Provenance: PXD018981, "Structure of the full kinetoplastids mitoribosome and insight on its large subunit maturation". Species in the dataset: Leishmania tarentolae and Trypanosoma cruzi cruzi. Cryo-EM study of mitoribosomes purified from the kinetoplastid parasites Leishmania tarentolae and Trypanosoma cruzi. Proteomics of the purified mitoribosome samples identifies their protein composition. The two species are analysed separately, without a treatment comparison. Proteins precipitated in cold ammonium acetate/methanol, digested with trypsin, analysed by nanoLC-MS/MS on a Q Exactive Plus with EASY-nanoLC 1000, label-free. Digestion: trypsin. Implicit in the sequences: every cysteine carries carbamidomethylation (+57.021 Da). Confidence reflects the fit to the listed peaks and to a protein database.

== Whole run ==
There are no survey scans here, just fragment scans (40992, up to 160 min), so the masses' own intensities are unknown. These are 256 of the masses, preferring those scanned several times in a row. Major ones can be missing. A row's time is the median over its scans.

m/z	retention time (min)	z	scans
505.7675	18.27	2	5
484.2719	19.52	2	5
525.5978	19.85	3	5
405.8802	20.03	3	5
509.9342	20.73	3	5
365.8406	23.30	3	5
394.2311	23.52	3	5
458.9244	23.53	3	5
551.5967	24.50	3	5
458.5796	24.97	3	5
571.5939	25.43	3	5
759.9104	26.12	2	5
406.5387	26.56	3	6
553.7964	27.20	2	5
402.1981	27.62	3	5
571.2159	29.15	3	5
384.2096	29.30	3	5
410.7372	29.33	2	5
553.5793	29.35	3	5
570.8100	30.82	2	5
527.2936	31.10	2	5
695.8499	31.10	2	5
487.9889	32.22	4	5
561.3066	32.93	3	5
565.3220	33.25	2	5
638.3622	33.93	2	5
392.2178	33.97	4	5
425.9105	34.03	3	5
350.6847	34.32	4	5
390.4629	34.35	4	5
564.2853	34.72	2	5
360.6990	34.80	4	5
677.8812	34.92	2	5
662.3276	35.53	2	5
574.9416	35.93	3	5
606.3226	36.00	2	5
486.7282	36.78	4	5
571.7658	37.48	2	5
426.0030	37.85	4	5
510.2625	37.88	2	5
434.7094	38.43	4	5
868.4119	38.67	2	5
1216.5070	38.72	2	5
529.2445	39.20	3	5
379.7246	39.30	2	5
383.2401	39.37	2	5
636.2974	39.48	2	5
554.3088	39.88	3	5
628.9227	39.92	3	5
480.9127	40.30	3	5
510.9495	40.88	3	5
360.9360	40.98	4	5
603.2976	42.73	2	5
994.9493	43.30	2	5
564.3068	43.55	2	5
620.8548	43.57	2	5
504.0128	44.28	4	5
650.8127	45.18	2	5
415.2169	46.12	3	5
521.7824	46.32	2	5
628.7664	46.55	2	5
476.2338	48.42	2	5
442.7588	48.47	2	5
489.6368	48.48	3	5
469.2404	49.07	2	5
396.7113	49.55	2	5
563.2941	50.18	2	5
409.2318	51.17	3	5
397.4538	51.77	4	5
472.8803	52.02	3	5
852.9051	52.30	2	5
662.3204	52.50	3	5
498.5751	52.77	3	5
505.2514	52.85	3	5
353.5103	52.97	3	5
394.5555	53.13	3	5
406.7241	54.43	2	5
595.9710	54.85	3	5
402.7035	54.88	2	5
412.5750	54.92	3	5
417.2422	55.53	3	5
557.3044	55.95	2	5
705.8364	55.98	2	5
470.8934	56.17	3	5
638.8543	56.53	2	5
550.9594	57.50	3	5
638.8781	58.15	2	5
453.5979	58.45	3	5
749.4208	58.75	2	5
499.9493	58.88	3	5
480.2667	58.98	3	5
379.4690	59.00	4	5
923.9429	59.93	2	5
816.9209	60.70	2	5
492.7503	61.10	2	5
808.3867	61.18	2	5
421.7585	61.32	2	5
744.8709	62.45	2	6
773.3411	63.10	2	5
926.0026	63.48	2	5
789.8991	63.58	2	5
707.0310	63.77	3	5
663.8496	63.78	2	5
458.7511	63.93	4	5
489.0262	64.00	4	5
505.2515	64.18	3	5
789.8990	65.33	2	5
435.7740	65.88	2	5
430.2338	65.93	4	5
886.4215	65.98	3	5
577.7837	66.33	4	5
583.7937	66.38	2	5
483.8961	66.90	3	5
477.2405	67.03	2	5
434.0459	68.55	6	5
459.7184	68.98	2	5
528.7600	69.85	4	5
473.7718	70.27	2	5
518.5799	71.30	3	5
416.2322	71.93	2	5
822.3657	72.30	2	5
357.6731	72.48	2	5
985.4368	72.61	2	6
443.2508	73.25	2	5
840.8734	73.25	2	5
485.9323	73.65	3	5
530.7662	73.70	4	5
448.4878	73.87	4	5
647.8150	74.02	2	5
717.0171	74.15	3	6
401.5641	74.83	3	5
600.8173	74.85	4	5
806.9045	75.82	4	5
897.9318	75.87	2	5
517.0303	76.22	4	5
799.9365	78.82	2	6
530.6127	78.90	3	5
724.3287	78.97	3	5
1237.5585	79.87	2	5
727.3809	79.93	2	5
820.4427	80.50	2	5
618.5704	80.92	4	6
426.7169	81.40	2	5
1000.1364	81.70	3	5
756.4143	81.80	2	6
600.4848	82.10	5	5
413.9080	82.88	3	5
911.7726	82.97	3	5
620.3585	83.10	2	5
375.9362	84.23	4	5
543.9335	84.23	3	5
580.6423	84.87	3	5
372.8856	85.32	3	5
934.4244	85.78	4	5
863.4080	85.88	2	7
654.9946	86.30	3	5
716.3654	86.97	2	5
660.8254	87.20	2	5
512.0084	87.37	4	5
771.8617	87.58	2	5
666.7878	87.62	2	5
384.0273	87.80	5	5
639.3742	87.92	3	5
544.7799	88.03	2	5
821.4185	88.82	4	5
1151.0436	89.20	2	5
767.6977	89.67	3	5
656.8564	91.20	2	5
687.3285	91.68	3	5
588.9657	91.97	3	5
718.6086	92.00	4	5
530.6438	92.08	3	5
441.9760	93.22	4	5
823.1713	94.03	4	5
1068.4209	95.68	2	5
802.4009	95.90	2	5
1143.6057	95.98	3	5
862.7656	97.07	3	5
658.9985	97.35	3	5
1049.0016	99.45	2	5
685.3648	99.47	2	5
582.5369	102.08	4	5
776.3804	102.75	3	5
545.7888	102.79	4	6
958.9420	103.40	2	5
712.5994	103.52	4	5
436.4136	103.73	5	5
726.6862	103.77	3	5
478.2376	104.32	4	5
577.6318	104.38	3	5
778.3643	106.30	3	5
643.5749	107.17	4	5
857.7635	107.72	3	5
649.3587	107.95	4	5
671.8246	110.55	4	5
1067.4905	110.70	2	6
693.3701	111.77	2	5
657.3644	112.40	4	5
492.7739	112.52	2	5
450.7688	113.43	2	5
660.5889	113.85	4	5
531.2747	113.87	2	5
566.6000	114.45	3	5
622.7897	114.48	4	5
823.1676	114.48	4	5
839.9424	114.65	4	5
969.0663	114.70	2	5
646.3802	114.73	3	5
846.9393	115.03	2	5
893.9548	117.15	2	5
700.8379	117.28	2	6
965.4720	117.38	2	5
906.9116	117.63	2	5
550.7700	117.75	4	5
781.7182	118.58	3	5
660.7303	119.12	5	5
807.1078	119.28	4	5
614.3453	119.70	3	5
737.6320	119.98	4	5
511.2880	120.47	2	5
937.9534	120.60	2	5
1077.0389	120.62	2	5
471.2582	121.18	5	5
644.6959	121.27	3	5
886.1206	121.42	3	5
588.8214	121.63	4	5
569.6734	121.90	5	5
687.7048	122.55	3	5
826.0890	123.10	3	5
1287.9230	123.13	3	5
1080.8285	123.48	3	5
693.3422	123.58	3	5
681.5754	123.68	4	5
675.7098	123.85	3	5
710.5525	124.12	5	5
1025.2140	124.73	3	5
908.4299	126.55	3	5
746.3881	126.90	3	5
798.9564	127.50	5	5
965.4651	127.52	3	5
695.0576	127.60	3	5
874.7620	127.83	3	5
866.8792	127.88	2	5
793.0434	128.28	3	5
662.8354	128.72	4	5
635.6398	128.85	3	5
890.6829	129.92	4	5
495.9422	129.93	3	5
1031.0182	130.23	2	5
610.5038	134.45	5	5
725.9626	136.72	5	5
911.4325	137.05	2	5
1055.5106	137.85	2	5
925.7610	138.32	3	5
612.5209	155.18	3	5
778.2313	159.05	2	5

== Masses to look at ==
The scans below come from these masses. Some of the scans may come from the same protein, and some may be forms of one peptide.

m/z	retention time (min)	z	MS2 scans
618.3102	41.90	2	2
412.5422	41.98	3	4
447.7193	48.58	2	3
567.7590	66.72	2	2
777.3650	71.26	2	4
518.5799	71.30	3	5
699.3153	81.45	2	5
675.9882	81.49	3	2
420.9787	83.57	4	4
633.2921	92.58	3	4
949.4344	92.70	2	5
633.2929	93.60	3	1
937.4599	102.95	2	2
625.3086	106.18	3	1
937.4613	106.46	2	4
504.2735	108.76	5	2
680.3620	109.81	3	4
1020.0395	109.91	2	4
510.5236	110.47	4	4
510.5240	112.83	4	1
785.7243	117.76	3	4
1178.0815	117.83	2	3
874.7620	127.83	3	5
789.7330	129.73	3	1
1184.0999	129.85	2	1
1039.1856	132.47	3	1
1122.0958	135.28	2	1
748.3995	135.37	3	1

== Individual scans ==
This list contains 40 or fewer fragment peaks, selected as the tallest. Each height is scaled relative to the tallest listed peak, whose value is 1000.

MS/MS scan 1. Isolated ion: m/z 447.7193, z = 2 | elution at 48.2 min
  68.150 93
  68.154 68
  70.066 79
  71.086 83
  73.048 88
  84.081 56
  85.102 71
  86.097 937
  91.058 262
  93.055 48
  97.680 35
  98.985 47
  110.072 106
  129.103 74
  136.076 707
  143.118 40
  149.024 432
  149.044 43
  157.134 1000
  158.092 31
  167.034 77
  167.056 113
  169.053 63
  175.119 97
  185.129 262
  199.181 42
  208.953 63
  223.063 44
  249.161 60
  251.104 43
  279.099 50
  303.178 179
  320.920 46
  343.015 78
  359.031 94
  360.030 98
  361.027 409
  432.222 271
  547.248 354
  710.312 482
What each peak is:
86.097	Imm-L/I
136.076	Imm-Y
157.134	a2
158.092	y1-NH3
175.119	y1
185.129	b2
251.104	int(YD-CO)
279.099	int(YD)
303.178	y3
432.222	y4
547.248	y5
710.312	y6
Proposed peptides:
1. ALYDEAGR | 99%
Protein: Enoyl-CoA hydratase/isomerase domain-containing protein (LtaPh_3633800, A0A640KUU3)

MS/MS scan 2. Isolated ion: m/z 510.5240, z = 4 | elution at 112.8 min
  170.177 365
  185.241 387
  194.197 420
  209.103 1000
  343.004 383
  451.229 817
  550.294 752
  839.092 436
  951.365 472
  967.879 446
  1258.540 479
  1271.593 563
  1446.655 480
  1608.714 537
What each peak is:
209.103	b2
451.229	y3
550.294	y4
Proposed peptides:
1. AHLPTRPLPDYEVVFER | 60%
2. another sequence or form | 40%
Protein: Enoyl-CoA hydratase/isomerase domain-containing protein (LtaPh_3633800, A0A640KUU3), if the peptide is right

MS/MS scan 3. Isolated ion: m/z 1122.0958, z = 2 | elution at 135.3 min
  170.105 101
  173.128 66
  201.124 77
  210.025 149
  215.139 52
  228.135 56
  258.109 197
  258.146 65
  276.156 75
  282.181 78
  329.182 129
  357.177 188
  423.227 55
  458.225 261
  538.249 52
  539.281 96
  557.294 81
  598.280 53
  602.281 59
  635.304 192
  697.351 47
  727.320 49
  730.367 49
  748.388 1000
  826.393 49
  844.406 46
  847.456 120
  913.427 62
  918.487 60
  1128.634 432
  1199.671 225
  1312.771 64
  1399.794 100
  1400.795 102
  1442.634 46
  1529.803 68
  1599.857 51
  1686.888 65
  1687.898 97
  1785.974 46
What each peak is:
173.128	a2
201.124	b2
228.135	int(VQ)
258.109	int(QE)
258.146	y2-H2O
276.156	y2
282.181	int(LAP)
329.182	b3
357.177	int(VQE)
423.227	y3
458.225	b4
538.249	y4
539.281	b5-H2O
557.294	b5
602.281	int(PLDFE)
697.351	b7-H2O
730.367	y6-H2O
748.388	y6
826.393	b8-H2O
844.406	b8
847.456	y7
913.427	b9-H2O
918.487	y8
1128.634	y10
1199.671	y11
1312.771	y12
1399.794	y13
1400.795	y13 isotope
1599.857	y15
1686.888	y16
1687.898	y16 isotope
1785.974	y17
Proposed peptides:
1. TVQEVSAESLAPLAVPLDFEK | 99%
Protein: Enoyl-CoA hydratase/isomerase domain-containing protein (LtaPh_3633800, A0A640KUU3)

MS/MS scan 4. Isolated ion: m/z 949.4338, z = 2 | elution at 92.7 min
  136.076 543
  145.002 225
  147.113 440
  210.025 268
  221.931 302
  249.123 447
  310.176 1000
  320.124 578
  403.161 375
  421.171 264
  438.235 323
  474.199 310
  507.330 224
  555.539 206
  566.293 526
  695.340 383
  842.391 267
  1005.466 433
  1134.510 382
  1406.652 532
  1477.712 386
What each peak is:
136.076	Imm-Y
147.113	y1
249.123	int(FT)
310.176	y2
320.124	b3
403.161	b4-H2O
421.171	b4
438.235	y3
474.199	b5-H2O
566.293	y4
695.340	y5
1005.466	y7
1134.510	y8
1406.652	y11
Proposed peptides:
1. DGFTAGSKEYFEQQYK | 99%
Protein: Enoyl-CoA hydratase/isomerase domain-containing protein (LtaPh_3633800, A0A640KUU3)

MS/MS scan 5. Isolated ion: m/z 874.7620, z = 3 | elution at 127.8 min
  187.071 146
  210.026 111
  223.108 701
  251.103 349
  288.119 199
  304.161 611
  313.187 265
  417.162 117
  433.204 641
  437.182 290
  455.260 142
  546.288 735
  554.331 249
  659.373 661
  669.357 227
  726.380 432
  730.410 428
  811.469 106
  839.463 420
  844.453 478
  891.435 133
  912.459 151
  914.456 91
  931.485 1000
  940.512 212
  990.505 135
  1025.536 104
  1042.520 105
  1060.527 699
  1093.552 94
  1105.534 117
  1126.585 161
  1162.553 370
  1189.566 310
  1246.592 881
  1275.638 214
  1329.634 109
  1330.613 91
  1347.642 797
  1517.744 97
What each peak is:
187.071	int(GE)
223.108	a2
251.103	b2
288.119	int(TGE)
304.161	y2
313.187	int(PSK)
417.162	int(TGEE)
433.204	y3
437.182	b3
455.260	int(PSKAA)
546.288	y4
554.331	int(PSKAAV)
659.373	y5
730.410	y6
844.453	y7
891.435	b8
914.456	y8-NH3
931.485	y8
990.505	b9
1042.520	y9-H2O
1060.527	y9
1093.552	y21 2+
1105.534	b10
1162.553	b11
1189.566	y10
1246.592	y11
1275.638	b12
1329.634	y12-H2O
1330.613	y12-NH3
1347.642	y12
1517.744	y14
Proposed peptides:
1. SYWPSKAAVDGITGEESNALLEER | 99%
Protein: Enoyl-CoA hydratase/isomerase domain-containing protein (LtaPh_3633800, A0A640KUU3)

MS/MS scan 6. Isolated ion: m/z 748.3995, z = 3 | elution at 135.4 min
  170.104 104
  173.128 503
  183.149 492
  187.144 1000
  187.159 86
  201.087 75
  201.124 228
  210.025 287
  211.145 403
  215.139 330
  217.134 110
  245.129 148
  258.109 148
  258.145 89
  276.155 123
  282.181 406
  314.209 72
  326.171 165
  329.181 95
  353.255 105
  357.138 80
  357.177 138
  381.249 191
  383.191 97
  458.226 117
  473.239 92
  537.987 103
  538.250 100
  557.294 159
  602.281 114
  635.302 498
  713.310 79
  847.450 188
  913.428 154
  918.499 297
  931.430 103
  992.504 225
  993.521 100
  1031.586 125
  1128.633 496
The same neutral mass as scan 3, in a different charge state and at about the same time. Shared peaks include that scan's b3, b4, b5, y2, y4, y7, y8 and y10.
What each peak is:
173.128	a2
201.124	b2
258.145	y2-H2O
276.155	y2
282.181	int(LAP)
326.171	y5 2+
329.181	b3
357.177	int(VQE)
381.249	int(PLAV)
458.226	b4
473.239	int(PLDF)
538.250	y4
557.294	b5
602.281	int(PLDFE)
847.450	y7
913.428	b9-H2O
918.499	y8
931.430	b9
1031.586	y9
1128.633	y10
Proposed peptides:
1. TVQEVSAESLAPLAVPLDFEK | 99%
Protein: Enoyl-CoA hydratase/isomerase domain-containing protein (LtaPh_3633800, A0A640KUU3)

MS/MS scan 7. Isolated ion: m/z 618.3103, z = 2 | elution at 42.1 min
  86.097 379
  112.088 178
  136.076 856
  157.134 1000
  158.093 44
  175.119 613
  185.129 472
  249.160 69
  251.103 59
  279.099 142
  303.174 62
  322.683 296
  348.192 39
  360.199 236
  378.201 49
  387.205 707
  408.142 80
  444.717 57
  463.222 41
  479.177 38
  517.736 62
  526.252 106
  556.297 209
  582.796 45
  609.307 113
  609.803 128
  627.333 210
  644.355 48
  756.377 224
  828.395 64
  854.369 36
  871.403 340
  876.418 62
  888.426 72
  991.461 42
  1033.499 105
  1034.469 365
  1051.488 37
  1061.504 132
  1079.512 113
Compared with scan 1, this peptide measures about 341.18 Da heavier. Shared peaks include that scan's b2 and y1. Moved by the same mass: that scan's y3 to 644.355 (y6 here), y5 to 888.426 (y8 here), y6 to 1051.488 (y9 here).
What each peak is:
86.097	Imm-L/I
112.088	Imm-R-NH3
136.076	Imm-Y
157.134	a2
158.093	y1-NH3
175.119	y1
185.129	b2
251.103	int(YD-CO)
279.099	int(YD)
303.174	y2
322.683	y6 2+
348.192	b3
360.199	y3
378.201	y7-H2O 2+
387.205	y7 2+
408.142	int(YDE)
444.717	y8 2+
463.222	b4
479.177	int(YDEA)
517.736	y9-NH3 2+
526.252	y9 2+
556.297	y5-NH3
582.796	y10 2+
609.307	parent-H2O 2+
609.803	parent-NH3 2+
627.333	y6-NH3
644.355	y6
756.377	y7-NH3
871.403	y8-NH3
876.418	b8
888.426	y8
1034.469	y9-NH3
1051.488	y9
1061.504	b10
Proposed peptides:
1. ALYDEAGRGQR | 99%
Protein: Enoyl-CoA hydratase/isomerase domain-containing protein (LtaPh_3633800, A0A640KUU3)

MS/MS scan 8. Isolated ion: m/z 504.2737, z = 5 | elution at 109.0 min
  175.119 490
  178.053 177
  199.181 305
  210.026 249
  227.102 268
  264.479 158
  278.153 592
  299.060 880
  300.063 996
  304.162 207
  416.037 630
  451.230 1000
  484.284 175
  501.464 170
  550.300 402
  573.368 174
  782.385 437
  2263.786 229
What each peak is:
175.119	y1
304.162	y2
451.230	y3
550.300	b5
Proposed peptides:
1. NVHKAHLPTRPLPDYEVVFER | 60%
2. another sequence or form | 40%
Protein: Enoyl-CoA hydratase/isomerase domain-containing protein (LtaPh_3633800, A0A640KUU3), if the peptide is right

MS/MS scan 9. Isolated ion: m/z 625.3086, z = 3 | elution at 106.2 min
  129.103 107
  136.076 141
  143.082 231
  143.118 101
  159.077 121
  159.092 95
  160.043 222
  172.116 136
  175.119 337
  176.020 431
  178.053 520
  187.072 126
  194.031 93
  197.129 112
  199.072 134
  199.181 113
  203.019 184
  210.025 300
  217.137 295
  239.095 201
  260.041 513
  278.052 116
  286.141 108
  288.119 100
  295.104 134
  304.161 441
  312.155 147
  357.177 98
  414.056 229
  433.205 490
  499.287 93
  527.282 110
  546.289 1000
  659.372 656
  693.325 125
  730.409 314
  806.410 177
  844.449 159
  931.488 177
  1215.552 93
Against scan 5, the neutral mass is about 748.36 Da lighter. The peaks in common include scan 5's y2, y3, y4, y5, y6, y7 and y8. Shifted by that mass: scan 5's b10 to 357.177 (b4 here), b12 to 527.282 (b6 here).
What each peak is:
143.082	b2
159.077	int(TG)
175.119	y1
187.072	int(GE)
286.141	int(AVD)
288.119	int(TGE)
304.161	y2
357.177	b4
433.205	y3
499.287	a6
527.282	b6
546.289	y4
659.372	y5
730.409	y6
844.449	y7
931.488	y8
1215.552	b13
Proposed peptides:
1. AAVDGITGEESNALLEER | 99%
Protein: Enoyl-CoA hydratase/isomerase domain-containing protein (LtaPh_3633800, A0A640KUU3)

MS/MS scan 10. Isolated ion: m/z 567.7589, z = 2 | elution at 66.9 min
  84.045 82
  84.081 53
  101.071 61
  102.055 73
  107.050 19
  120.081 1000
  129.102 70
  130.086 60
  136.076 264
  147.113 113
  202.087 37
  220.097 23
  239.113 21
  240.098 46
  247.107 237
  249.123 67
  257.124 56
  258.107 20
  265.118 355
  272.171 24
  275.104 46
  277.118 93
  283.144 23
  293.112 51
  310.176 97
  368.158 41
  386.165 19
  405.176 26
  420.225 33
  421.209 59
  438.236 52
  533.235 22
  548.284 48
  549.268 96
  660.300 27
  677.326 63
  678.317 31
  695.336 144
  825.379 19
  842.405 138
Compared with scan 4, this peptide measures about 763.35 Da lighter. The peaks in common include scan 4's y1, y2, y3 and y5.
What each peak is:
84.045	Imm-E-H2O
84.081	Imm-K-NH3
101.071	Imm-Q
102.055	a1
120.081	Imm-F
129.102	y1-H2O
130.086	y1-NH3
136.076	Imm-Y
147.113	y1
240.098	int(EQ-H2O)
249.123	int(FE-CO)
257.124	int(QQ)
258.107	int(EQ)
265.118	a2
275.104	b2-H2O
277.118	int(FE)
293.112	b2
310.176	y2
368.158	int(EQQ-H2O)
386.165	int(EQQ)
405.176	int(FEQ)
420.225	y3-H2O
421.209	y3-NH3
438.236	y3
533.235	int(FEQQ)
548.284	y4-H2O
549.268	y4-NH3
677.326	y5-H2O
695.336	y5
825.379	y6-NH3
842.405	y6
Proposed peptides:
1. EYFEQQYK | 99%
Protein: Enoyl-CoA hydratase/isomerase domain-containing protein (LtaPh_3633800, A0A640KUU3)

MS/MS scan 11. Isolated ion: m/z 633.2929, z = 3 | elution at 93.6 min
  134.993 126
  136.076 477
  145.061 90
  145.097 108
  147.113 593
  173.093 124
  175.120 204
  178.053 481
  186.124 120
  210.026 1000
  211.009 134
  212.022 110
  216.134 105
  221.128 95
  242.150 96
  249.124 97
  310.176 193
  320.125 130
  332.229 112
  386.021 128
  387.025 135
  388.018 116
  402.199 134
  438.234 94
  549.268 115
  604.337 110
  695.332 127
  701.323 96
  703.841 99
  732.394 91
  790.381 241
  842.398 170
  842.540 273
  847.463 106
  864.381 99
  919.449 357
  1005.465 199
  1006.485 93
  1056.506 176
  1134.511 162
Same neutral mass as scan 4, at another charge. The peaks in common include that scan's b3, y1, y2, y3, y5, y7 and y8.
What each peak is:
136.076	Imm-Y
145.061	a2
147.113	y1
310.176	y2
320.125	b3
402.199	int(GSKE)
438.234	y3
549.268	y4-NH3
695.332	y5
703.841	y11 2+
842.398	y6
1005.465	y7
1134.511	y8
Proposed peptides:
1. DGFTAGSKEYFEQQYK | 99%
Protein: Enoyl-CoA hydratase/isomerase domain-containing protein (LtaPh_3633800, A0A640KUU3)

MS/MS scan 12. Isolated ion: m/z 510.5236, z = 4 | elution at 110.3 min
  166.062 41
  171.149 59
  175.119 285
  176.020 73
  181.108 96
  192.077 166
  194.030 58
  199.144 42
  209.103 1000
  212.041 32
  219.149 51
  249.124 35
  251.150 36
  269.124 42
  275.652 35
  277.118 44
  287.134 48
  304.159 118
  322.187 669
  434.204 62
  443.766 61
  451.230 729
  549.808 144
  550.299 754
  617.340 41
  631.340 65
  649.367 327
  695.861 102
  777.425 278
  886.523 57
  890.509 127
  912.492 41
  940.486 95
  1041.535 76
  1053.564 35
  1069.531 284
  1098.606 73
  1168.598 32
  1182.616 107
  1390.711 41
What each peak is:
171.149	int(VV-CO)
175.119	y1
181.108	a2
199.144	int(VV)
209.103	b2
249.124	int(FE-CO)
251.150	int(HL)
275.652	y4 2+
277.118	int(FE)
287.134	y2-NH3
304.159	y2
322.187	b3
434.204	y3-NH3
443.766	b8 2+
451.230	y3
549.808	b10 2+
550.299	y4
631.340	b11 2+
649.367	y5
695.861	b12 2+
886.523	b8
1098.606	b10
1390.711	b12
Proposed peptides:
1. AHLPTRPLPDYEVVFER | 99%
Protein: Enoyl-CoA hydratase/isomerase domain-containing protein (LtaPh_3633800, A0A640KUU3)

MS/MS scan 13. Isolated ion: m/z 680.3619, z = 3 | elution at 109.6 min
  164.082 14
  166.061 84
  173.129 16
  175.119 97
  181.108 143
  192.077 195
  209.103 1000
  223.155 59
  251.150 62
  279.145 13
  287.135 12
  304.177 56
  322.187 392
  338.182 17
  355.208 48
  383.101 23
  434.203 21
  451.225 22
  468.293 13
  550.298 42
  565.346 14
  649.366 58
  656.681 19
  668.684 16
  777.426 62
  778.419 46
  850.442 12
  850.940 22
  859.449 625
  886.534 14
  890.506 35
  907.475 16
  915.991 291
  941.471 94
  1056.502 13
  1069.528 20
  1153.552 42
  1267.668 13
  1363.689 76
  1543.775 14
Same neutral mass as scan 12, in a different charge state. Recurring here: that scan's b2, b3, y1, y3, y4 and y5.
What each peak is:
175.119	y1
181.108	a2
209.103	b2
223.155	int(HL-CO)
251.150	int(HL)
287.135	y2-NH3
304.177	b3-H2O
322.187	b3
355.208	int(PTR)
434.203	y3-NH3
451.225	y3
468.293	int(LPTR)
550.298	y4
565.346	int(PTRPL)
649.366	y5
656.681	y16 3+
850.442	y14-H2O 2+
850.940	y14-NH3 2+
859.449	y14 2+
907.475	y15-NH3 2+
915.991	y15 2+
941.471	y7
1056.502	y8
1153.552	y9
1363.689	y11
Proposed peptides:
1. AHLPTRPLPDYEVVFER | 99%
Protein: Enoyl-CoA hydratase/isomerase domain-containing protein (LtaPh_3633800, A0A640KUU3)

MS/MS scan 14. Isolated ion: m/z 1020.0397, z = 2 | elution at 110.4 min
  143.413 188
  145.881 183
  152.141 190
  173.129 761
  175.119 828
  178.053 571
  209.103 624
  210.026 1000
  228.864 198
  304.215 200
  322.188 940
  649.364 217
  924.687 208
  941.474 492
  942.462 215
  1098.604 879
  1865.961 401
Same neutral mass as scan 12, at another charge and at about the same time. The peaks in common include scan 12's b2, b3, b10, y1 and y5.
What each peak is:
175.119	y1
209.103	b2
322.188	b3
649.364	y5
941.474	y7
1098.604	b10
Proposed peptides:
1. AHLPTRPLPDYEVVFER | 90%
Protein: Enoyl-CoA hydratase/isomerase domain-containing protein (LtaPh_3633800, A0A640KUU3)

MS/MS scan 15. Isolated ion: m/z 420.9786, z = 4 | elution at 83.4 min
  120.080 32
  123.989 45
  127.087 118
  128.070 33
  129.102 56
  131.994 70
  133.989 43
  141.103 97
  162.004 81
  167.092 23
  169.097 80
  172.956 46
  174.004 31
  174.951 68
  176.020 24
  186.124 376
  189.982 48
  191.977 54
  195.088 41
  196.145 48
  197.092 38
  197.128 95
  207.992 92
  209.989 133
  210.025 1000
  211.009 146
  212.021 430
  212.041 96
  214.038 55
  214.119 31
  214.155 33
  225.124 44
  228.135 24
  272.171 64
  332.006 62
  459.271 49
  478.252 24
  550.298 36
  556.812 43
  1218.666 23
What each peak is:
120.080	Imm-F
186.124	a2
197.092	b2-NH3
214.119	b2
272.171	y2
459.271	y7 2+
Proposed peptides:
1. NVQLDGHTFQLRPR | 60%
2. another sequence or form | 40%
Protein: Enoyl-CoA hydratase/isomerase domain-containing protein (LtaPh_3633800, A0A640KUU3), if the peptide is right

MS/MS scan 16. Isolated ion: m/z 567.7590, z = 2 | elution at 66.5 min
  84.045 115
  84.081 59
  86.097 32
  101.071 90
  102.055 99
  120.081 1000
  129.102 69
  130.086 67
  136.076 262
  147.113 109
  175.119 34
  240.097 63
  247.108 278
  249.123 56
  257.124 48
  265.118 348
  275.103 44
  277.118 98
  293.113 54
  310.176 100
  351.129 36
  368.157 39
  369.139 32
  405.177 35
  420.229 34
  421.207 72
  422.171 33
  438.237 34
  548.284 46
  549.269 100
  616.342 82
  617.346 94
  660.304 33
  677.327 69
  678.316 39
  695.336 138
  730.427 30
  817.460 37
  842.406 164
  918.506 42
Same precursor as scan 10 and at about the same time. Recurring here: scan 10's b2, y1, y2, y3, y5 and y6.
What each peak is:
84.045	Imm-E-H2O
84.081	Imm-K-NH3
101.071	Imm-Q
102.055	a1
120.081	Imm-F
129.102	y1-H2O
130.086	y1-NH3
136.076	Imm-Y
147.113	y1
249.123	int(FE-CO)
257.124	int(QQ)
265.118	a2
275.103	b2-H2O
277.118	int(FE)
293.113	b2
310.176	y2
405.177	int(FEQ)
421.207	y3-NH3
422.171	b3-H2O
438.237	y3
548.284	y4-H2O
549.269	y4-NH3
677.327	y5-H2O
678.316	y5-NH3
695.336	y5
842.406	y6
Proposed peptides:
1. EYFEQQYK | 99%
Protein: Enoyl-CoA hydratase/isomerase domain-containing protein (LtaPh_3633800, A0A640KUU3)

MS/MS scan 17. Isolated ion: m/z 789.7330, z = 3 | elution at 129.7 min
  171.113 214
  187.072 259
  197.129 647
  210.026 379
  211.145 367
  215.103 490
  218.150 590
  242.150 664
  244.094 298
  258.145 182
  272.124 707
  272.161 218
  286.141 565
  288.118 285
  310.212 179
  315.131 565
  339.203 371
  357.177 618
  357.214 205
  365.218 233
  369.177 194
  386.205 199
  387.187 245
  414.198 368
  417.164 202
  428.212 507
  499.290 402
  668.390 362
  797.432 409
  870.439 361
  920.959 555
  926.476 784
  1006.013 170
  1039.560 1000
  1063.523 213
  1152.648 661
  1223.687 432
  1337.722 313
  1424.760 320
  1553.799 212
Relative to scan 9, the neutral mass is about 493.27 Da heavier. The peaks in common include that scan's b4. Shifted by that mass: scan 9's y1 to 668.390 (y5 here), y2 to 797.432 (y6 here), y3 to 926.476 (y7 here), y4 to 1039.560 (y8 here), y5 to 1152.648 (y9 here).
What each peak is:
171.113	int(AV)
187.072	int(GE)
215.103	int(VD)
218.150	y2
242.150	b3
272.124	int(VDG)
272.161	int(GIT)
286.141	int(AVD)
288.118	int(TGE)
357.177	b4
365.218	y3
386.205	a5
387.187	int(DGIT)
414.198	b5
417.164	int(TGEE)
668.390	y5
797.432	y6
870.439	y15 2+
920.959	y16 2+
926.476	y7
1006.013	y18 2+
1039.560	y8
1063.523	y19 2+
1152.648	y9
1223.687	y10
1337.722	y11
1424.760	y12
1553.799	y13
Proposed peptides:
1. AAVDGITGEESNALLEERFFAK | 99%
Protein: Enoyl-CoA hydratase/isomerase domain-containing protein (LtaPh_3633800, A0A640KUU3)

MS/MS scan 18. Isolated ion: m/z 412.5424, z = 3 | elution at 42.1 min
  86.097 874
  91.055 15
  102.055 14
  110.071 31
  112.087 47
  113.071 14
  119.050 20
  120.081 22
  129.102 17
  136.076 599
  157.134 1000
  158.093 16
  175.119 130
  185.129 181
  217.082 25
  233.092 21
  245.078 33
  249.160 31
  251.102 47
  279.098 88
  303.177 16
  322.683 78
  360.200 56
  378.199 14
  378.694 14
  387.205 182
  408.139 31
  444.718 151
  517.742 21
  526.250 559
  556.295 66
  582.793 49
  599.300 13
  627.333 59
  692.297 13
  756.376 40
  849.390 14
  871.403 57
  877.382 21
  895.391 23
Same neutral mass as scan 7, in a different charge state and at about the same time. The peaks in common include that scan's y1, y2, y3, y6 2+, y7 2+, y8 2+, y9 2+ and y10 2+.
What each peak is:
86.097	Imm-L/I
102.055	Imm-E
112.087	Imm-R-NH3
136.076	Imm-Y
157.134	a2
158.093	y1-NH3
175.119	y1
185.129	b2
217.082	int(DE-CO)
245.078	int(DE)
251.102	int(YD-CO)
279.098	int(YD)
303.177	y2
322.683	y6 2+
360.200	y3
378.199	y7-H2O 2+
378.694	y7-NH3 2+
387.205	y7 2+
408.139	int(YDE)
444.718	y8 2+
517.742	y9-NH3 2+
526.250	y9 2+
556.295	y5-NH3
582.793	y10 2+
627.333	y6-NH3
756.376	y7-NH3
871.403	y8-NH3
Proposed peptides:
1. ALYDEAGRGQR | 99%
Protein: Enoyl-CoA hydratase/isomerase domain-containing protein (LtaPh_3633800, A0A640KUU3)

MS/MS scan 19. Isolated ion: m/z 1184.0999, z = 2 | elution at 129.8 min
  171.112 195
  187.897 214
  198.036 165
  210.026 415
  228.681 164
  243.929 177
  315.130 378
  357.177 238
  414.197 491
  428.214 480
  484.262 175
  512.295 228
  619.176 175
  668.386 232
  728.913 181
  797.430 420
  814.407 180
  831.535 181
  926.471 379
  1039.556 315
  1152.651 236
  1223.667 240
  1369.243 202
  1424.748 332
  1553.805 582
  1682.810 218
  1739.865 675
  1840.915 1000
The same neutral mass as scan 17, at another charge and at about the same time. The peaks in common include that scan's y5, y6, y7, y8, y9, y10, y12 and y13.
What each peak is:
171.112	int(AV)
357.177	b4
414.197	b5
512.295	y4
668.386	y5
797.430	y6
814.407	b9
926.471	y7
1039.556	y8
1152.651	y9
1223.667	y10
1424.748	y12
1553.805	y13
1682.810	y14
1739.865	y15
1840.915	y16
Proposed peptides:
1. AAVDGITGEESNALLEERFFAK | 99%
Protein: Enoyl-CoA hydratase/isomerase domain-containing protein (LtaPh_3633800, A0A640KUU3)

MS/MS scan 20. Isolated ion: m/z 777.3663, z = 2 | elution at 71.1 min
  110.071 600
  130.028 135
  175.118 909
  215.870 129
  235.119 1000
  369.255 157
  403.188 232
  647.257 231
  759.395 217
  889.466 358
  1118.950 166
What each peak is:
110.071	Imm-H
175.118	y1
235.119	b2
403.188	b3-H2O
647.257	b5-H2O
889.466	y7
Proposed peptides:
1. HPWEDTPSSWRR | 90%
Protein: Enoyl-CoA hydratase/isomerase domain-containing protein (LtaPh_3633800, A0A640KUU3)

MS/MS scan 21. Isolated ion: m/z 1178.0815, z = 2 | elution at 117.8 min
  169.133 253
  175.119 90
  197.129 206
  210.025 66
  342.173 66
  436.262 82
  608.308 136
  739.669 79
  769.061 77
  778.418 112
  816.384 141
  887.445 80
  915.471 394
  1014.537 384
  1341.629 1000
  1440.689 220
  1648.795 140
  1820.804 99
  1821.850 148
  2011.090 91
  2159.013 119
What each peak is:
169.133	a2
175.119	y1
197.129	b2
608.308	int(PPLQGD)
778.418	b8
816.384	y6
915.471	b9
1014.537	b10
1341.629	y11
1440.689	y12
1648.795	y14
2159.013	y19
Proposed peptides:
1. VPPLQGDAHVPTNVNFYEMAR | 90%
Protein: Enoyl-CoA hydratase/isomerase domain-containing protein (LtaPh_3633800, A0A640KUU3)

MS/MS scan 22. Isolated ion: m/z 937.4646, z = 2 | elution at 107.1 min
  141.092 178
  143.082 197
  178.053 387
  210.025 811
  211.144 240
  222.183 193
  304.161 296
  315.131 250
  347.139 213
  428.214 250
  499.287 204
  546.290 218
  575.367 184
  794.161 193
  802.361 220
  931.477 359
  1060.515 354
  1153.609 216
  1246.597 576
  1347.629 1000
Same neutral mass as scan 9, at another charge. Recurring here: scan 9's b2, y2, y4 and y8.
What each peak is:
143.082	b2
304.161	y2
546.290	y4
931.477	y8
1060.515	y9
1246.597	y11
1347.629	y12
Proposed peptides:
1. AAVDGITGEESNALLEER | 90%
Protein: Enoyl-CoA hydratase/isomerase domain-containing protein (LtaPh_3633800, A0A640KUU3)

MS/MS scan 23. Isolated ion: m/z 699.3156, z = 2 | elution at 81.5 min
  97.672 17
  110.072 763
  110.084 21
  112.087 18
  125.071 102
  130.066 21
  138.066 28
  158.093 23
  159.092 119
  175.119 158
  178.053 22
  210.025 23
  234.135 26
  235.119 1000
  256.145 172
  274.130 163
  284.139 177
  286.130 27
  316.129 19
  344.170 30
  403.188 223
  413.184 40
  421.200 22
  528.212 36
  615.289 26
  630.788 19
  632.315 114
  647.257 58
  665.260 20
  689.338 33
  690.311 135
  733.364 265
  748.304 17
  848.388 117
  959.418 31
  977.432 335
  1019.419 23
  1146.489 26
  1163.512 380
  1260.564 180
Relative to scan 20, the neutral mass is about 156.10 Da lighter. The peaks in common include that scan's b2 and y1. Moved by the same mass: scan 20's y7 to 733.364 (y6 here).
What each peak is:
110.072	Imm-H
112.087	Imm-R-NH3
158.093	y1-NH3
159.092	Imm-W
175.119	y1
235.119	b2
256.145	int(PW-CO)
284.139	int(PW)
316.129	int(WE)
344.170	y2-NH3
403.188	b3-H2O
413.184	int(PWE)
421.200	b3
528.212	int(PWED)
615.289	y5-NH3
630.788	y10 2+
632.315	y5
647.257	b5-H2O
690.311	parent-H2O 2+
733.364	y6
748.304	b6-H2O
848.388	y7
959.418	y8-H2O
977.432	y8
1019.419	b9-H2O
1146.489	y9-NH3
1163.512	y9
1260.564	y10
Proposed peptides:
1. HPWEDTPSSWR | 99%
Protein: Enoyl-CoA hydratase/isomerase domain-containing protein (LtaPh_3633800, A0A640KUU3)

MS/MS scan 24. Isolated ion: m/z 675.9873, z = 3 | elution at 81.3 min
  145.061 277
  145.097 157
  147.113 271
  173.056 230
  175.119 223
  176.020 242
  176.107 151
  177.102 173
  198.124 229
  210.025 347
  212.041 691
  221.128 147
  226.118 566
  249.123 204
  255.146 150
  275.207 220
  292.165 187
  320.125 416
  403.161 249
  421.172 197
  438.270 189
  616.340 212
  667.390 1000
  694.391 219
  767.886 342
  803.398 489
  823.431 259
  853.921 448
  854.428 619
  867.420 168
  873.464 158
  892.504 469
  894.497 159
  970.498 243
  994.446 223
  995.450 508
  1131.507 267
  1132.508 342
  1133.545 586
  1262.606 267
Compared with scan 11, the neutral mass is about 128.08 Da heavier. Shared peaks include scan 11's b3 and y1. Shifted by that mass, divided by the ion's charge: that scan's y2 to 438.270 (y3 here), y5 to 823.431 (y6 here), y6 to 970.498 (y7 here), y8 to 1262.606 (y9 here), y11 2+ to 767.886 (y12 2+ here).
What each peak is:
145.061	a2
147.113	y1
173.056	b2
275.207	y2
320.125	b3
403.161	b4-H2O
421.172	b4
438.270	y3
694.391	y5
767.886	y12 2+
803.398	y13 2+
823.431	y6
853.921	y14 2+
854.428	y14 2+ isotope
970.498	y7
1262.606	y9
Proposed peptides:
1. DGFTAGSKEYFEQQYKK | 99%
Protein: Enoyl-CoA hydratase/isomerase domain-containing protein (LtaPh_3633800, A0A640KUU3)
Looks chimeric with: SPYREMVMHPQPNLAPR/3 at m/z 675.01, with y1 175.119, y6 667.390, y8 892.504, b8 994.446, b9 1131.507

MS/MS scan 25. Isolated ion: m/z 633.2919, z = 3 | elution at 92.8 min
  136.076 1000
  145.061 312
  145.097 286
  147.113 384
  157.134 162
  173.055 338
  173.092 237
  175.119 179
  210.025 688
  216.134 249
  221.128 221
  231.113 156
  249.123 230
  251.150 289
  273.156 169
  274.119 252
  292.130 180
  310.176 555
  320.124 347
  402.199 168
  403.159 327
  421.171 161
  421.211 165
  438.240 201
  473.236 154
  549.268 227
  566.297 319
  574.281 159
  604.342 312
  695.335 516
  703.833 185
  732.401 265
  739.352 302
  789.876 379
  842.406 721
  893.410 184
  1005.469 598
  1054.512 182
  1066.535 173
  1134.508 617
The same neutral mass as scan 4, in a different charge state and at about the same time. Recurring here: scan 4's b4, y1, y2, y3, y4, y5, y7 and y8.
What each peak is:
136.076	Imm-Y
145.061	a2
145.097	int(TA-CO)
147.113	y1
173.055	b2
173.092	int(TA)
216.134	int(SK)
221.128	int(FT-CO)
231.113	int(FT-H2O)
249.123	int(FT)
273.156	int(GSK)
292.130	a3
310.176	y2
320.124	b3
402.199	int(GSKE)
403.159	b4-H2O
421.171	b4
421.211	y3-NH3
438.240	y3
549.268	y4-NH3
566.297	y4
695.335	y5
703.833	y11 2+
739.352	y12 2+
789.876	y13 2+
842.406	y6
893.410	b9
1005.469	y7
1134.508	y8
Proposed peptides:
1. DGFTAGSKEYFEQQYK | 99%
Protein: Enoyl-CoA hydratase/isomerase domain-containing protein (LtaPh_3633800, A0A640KUU3)

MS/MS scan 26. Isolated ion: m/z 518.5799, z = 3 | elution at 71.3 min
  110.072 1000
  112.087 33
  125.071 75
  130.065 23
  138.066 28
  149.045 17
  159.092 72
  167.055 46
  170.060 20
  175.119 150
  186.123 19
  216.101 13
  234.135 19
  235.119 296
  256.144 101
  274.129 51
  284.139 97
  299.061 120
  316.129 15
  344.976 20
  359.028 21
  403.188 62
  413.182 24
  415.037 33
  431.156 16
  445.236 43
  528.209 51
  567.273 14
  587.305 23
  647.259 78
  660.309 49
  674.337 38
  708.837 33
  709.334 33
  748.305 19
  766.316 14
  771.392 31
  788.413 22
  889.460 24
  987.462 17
Same neutral mass as scan 20, in a different charge state and at about the same time. The peaks in common include scan 20's b2, y1 and y7.
What each peak is:
110.072	Imm-H
112.087	Imm-R-NH3
159.092	Imm-W
175.119	y1
235.119	b2
256.144	int(PW-CO)
284.139	int(PW)
316.129	int(WE)
403.188	b3-H2O
413.182	int(PWE)
431.156	int(WED)
445.236	y7 2+
528.209	int(PWED)
567.273	y9 2+
587.305	y4-NH3
647.259	b5-H2O
660.309	y10 2+
674.337	y5-NH3
708.837	y11 2+
709.334	y11 2+ isotope
748.305	b6-H2O
766.316	b6
771.392	y6-NH3
788.413	y6
889.460	y7
987.462	y8-NH3
Proposed peptides:
1. HPWEDTPSSWRR | 99%
Protein: Enoyl-CoA hydratase/isomerase domain-containing protein (LtaPh_3633800, A0A640KUU3)

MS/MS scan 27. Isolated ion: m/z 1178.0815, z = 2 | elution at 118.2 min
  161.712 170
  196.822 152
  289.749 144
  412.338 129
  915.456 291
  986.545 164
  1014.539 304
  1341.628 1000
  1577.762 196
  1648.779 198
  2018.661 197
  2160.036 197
The same precursor as scan 21 and at about the same time. Recurring here: that scan's b9, b10, y11 and y14.
What each peak is:
915.456	b9
986.545	a10
1014.539	b10
1341.628	y11
1577.762	y13
1648.779	y14
Proposed peptides:
1. VPPLQGDAHVPTNVNFYEMAR | 60%
2. another sequence or form | 40%
Protein: Enoyl-CoA hydratase/isomerase domain-containing protein (LtaPh_3633800, A0A640KUU3), if the peptide is right

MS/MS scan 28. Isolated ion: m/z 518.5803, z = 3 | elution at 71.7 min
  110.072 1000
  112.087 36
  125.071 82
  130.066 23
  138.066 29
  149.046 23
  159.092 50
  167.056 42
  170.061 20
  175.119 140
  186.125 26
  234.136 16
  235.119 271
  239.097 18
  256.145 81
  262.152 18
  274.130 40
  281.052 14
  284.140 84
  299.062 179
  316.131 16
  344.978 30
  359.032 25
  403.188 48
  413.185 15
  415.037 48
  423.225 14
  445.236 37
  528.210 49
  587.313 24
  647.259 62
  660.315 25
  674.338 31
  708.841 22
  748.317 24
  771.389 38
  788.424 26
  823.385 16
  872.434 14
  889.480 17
Same neutral mass as scan 20, at another charge. The peaks in common include that scan's b2, y1 and y7.
What each peak is:
110.072	Imm-H
112.087	Imm-R-NH3
159.092	Imm-W
175.119	y1
235.119	b2
256.145	int(PW-CO)
284.140	int(PW)
316.131	int(WE)
403.188	b3-H2O
413.185	int(PWE)
445.236	y7 2+
528.210	int(PWED)
587.313	y4-NH3
647.259	b5-H2O
660.315	y10 2+
674.338	y5-NH3
708.841	y11 2+
748.317	b6-H2O
771.389	y6-NH3
788.424	y6
872.434	y7-NH3
889.480	y7
Proposed peptides:
1. HPWEDTPSSWRR | 90%
Protein: Enoyl-CoA hydratase/isomerase domain-containing protein (LtaPh_3633800, A0A640KUU3)

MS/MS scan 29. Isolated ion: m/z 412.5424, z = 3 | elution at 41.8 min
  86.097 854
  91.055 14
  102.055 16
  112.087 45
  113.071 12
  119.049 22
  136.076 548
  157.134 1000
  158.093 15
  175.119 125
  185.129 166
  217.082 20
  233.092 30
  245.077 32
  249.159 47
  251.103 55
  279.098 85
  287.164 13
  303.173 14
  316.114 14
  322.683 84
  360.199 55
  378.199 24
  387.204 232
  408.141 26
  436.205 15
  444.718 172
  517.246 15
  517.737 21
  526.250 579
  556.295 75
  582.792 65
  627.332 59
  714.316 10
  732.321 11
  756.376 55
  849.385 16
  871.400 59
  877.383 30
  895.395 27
The same precursor as scan 18 and at about the same time. Shared peaks include scan 18's b2, y1, y3, y6 2+, y7 2+, y8 2+, y9 2+ and y10 2+.
What each peak is:
86.097	Imm-L/I
102.055	Imm-E
112.087	Imm-R-NH3
136.076	Imm-Y
157.134	a2
158.093	y1-NH3
175.119	y1
185.129	b2
217.082	int(DE-CO)
245.077	int(DE)
251.103	int(YD-CO)
279.098	int(YD)
287.164	y5 2+
316.114	int(DEA)
322.683	y6 2+
360.199	y3
378.199	y7-H2O 2+
387.204	y7 2+
408.141	int(YDE)
436.205	y8-NH3 2+
444.718	y8 2+
517.246	y9-H2O 2+
517.737	y9-NH3 2+
526.250	y9 2+
556.295	y5-NH3
582.792	y10 2+
627.332	y6-NH3
756.376	y7-NH3
871.400	y8-NH3
Proposed peptides:
1. ALYDEAGRGQR | 99%
Protein: Enoyl-CoA hydratase/isomerase domain-containing protein (LtaPh_3633800, A0A640KUU3)

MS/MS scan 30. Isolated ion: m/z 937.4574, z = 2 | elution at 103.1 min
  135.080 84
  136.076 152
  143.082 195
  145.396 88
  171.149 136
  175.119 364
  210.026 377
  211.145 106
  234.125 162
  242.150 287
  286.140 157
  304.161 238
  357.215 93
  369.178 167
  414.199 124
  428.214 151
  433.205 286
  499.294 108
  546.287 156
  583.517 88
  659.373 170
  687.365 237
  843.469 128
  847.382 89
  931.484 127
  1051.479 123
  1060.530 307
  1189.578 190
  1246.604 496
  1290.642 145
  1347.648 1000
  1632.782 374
The same neutral mass as scan 9, in a different charge state, but 3 min earlier. Recurring here: that scan's b2, y1, y2, y3, y4, y5 and y8.
What each peak is:
143.082	b2
175.119	y1
242.150	b3
286.140	int(AVD)
304.161	y2
414.199	b5
433.205	y3
546.287	y4
659.373	y5
931.484	y8
1060.530	y9
1189.578	y10
1246.604	y11
1347.648	y12
1632.782	y15
Proposed peptides:
1. AAVDGITGEESNALLEER | 99%
Protein: Enoyl-CoA hydratase/isomerase domain-containing protein (LtaPh_3633800, A0A640KUU3)

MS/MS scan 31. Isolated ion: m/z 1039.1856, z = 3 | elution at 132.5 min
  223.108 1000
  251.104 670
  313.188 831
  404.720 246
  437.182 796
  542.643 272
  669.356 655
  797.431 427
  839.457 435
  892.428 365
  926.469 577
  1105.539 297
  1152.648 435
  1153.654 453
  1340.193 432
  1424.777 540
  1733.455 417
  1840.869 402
Compared with scan 5, the neutral mass is about 493.27 Da heavier. The peaks in common include that scan's b2, b3 and b10. Moved by the same mass, divided by the ion's charge: scan 5's y2 to 797.431 (y6 here), y3 to 926.469 (y7 here), y5 to 1152.648 (y9 here), y8 to 1424.777 (y12 here), y21 2+ to 1340.193 (y25 2+ here).
What each peak is:
223.108	a2
251.104	b2
313.188	int(PSK)
437.182	b3
669.356	y11 2+
797.431	y6
926.469	y7
1105.539	b10
1152.648	y9
1153.654	y9 isotope
1340.193	y25 2+
1424.777	y12
Proposed peptides:
1. SYWPSKAAVDGITGEESNALLEERFFAK | 90%
Protein: Enoyl-CoA hydratase/isomerase domain-containing protein (LtaPh_3633800, A0A640KUU3)

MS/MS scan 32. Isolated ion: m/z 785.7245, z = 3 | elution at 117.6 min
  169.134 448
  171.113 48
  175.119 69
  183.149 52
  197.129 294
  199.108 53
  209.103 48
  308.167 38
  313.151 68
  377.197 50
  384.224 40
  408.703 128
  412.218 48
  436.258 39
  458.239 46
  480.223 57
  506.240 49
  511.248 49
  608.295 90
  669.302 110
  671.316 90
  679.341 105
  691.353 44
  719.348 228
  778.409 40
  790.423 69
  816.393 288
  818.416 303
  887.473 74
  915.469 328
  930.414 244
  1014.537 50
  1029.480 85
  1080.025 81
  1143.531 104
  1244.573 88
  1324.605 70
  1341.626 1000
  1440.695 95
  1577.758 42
Same neutral mass as scan 21, in a different charge state and at about the same time. The peaks in common include scan 21's b2, b8, b9, b10, y1, y11 and y12.
What each peak is:
169.134	a2
171.113	int(PT-CO)
175.119	y1
197.129	b2
199.108	int(PT)
209.103	int(AH)
313.151	int(PTN)
377.197	y3
412.218	int(VPTN)
436.258	int(PPLQ)
458.239	b9 2+
506.240	y4
511.248	int(PLQGD)
669.302	y5
671.316	y11 2+
778.409	b8
816.393	y14-NH3 2+
887.473	a9
915.469	b9
930.414	y7
1014.537	b10
1029.480	y8
1080.025	y19 2+
1143.531	y9
1244.573	y10
1324.605	y11-NH3
1341.626	y11
1440.695	y12
1577.758	y13
Proposed peptides:
1. VPPLQGDAHVPTNVNFYEMAR | 99%
Protein: Enoyl-CoA hydratase/isomerase domain-containing protein (LtaPh_3633800, A0A640KUU3)

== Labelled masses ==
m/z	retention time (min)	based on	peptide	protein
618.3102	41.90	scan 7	ALYDEAGRGQR	Enoyl-CoA hydratase/isomerase domain-containing protein (A0A640KUU3)
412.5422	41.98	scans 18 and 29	ALYDEAGRGQR	Enoyl-CoA hydratase/isomerase domain-containing protein (A0A640KUU3)
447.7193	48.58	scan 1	ALYDEAGR	Enoyl-CoA hydratase/isomerase domain-containing protein (A0A640KUU3)
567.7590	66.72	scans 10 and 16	EYFEQQYK	Enoyl-CoA hydratase/isomerase domain-containing protein (A0A640KUU3)
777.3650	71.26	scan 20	HPWEDTPSSWRR	Enoyl-CoA hydratase/isomerase domain-containing protein (A0A640KUU3)
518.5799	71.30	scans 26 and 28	HPWEDTPSSWRR	Enoyl-CoA hydratase/isomerase domain-containing protein (A0A640KUU3)
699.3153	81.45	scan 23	HPWEDTPSSWR	Enoyl-CoA hydratase/isomerase domain-containing protein (A0A640KUU3)
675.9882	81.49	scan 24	DGFTAGSKEYFEQQYKK	Enoyl-CoA hydratase/isomerase domain-containing protein (A0A640KUU3)
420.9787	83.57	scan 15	NVQLDGHTFQLRPR (uncertain)	Enoyl-CoA hydratase/isomerase domain-containing protein (A0A640KUU3), if the peptide is right
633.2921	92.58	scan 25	DGFTAGSKEYFEQQYK	Enoyl-CoA hydratase/isomerase domain-containing protein (A0A640KUU3)
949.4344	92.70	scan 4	DGFTAGSKEYFEQQYK	Enoyl-CoA hydratase/isomerase domain-containing protein (A0A640KUU3)
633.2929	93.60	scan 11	DGFTAGSKEYFEQQYK	Enoyl-CoA hydratase/isomerase domain-containing protein (A0A640KUU3)
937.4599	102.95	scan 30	AAVDGITGEESNALLEER	Enoyl-CoA hydratase/isomerase domain-containing protein (A0A640KUU3)
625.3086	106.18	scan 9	AAVDGITGEESNALLEER	Enoyl-CoA hydratase/isomerase domain-containing protein (A0A640KUU3)
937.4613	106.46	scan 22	AAVDGITGEESNALLEER	Enoyl-CoA hydratase/isomerase domain-containing protein (A0A640KUU3)
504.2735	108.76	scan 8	NVHKAHLPTRPLPDYEVVFER (uncertain)	Enoyl-CoA hydratase/isomerase domain-containing protein (A0A640KUU3), if the peptide is right
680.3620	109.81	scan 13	AHLPTRPLPDYEVVFER	Enoyl-CoA hydratase/isomerase domain-containing protein (A0A640KUU3)
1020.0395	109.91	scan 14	AHLPTRPLPDYEVVFER	Enoyl-CoA hydratase/isomerase domain-containing protein (A0A640KUU3)
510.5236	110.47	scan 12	AHLPTRPLPDYEVVFER	Enoyl-CoA hydratase/isomerase domain-containing protein (A0A640KUU3)
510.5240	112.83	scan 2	AHLPTRPLPDYEVVFER (uncertain)	Enoyl-CoA hydratase/isomerase domain-containing protein (A0A640KUU3), if the peptide is right
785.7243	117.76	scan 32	VPPLQGDAHVPTNVNFYEMAR	Enoyl-CoA hydratase/isomerase domain-containing protein (A0A640KUU3)
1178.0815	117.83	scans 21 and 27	VPPLQGDAHVPTNVNFYEMAR	Enoyl-CoA hydratase/isomerase domain-containing protein (A0A640KUU3)
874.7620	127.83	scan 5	SYWPSKAAVDGITGEESNALLEER	Enoyl-CoA hydratase/isomerase domain-containing protein (A0A640KUU3)
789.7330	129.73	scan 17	AAVDGITGEESNALLEERFFAK	Enoyl-CoA hydratase/isomerase domain-containing protein (A0A640KUU3)
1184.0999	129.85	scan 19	AAVDGITGEESNALLEERFFAK	Enoyl-CoA hydratase/isomerase domain-containing protein (A0A640KUU3)
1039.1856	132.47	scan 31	SYWPSKAAVDGITGEESNALLEERFFAK	Enoyl-CoA hydratase/isomerase domain-containing protein (A0A640KUU3)
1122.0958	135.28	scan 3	TVQEVSAESLAPLAVPLDFEK	Enoyl-CoA hydratase/isomerase domain-containing protein (A0A640KUU3)
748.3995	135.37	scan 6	TVQEVSAESLAPLAVPLDFEK	Enoyl-CoA hydratase/isomerase domain-containing protein (A0A640KUU3)

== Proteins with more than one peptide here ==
- Scans 1, 3, 4, 5, 6, 7, 9, 10, 11, 12, 13, 14, 16, 17, 18, 19, 20, 21, 22, 23, 24, 25, 26, 28, 29, 30, 31 and 32: 14 peptides of Enoyl-CoA hydratase/isomerase domain-containing protein (LtaPh_3633800, A0A640KUU3). These scans cover residues 862-878, 897-917, 962-1011 and 1015-1053 of its 1170 residues. Scans 2, 8, 15 and 27 may belong here too.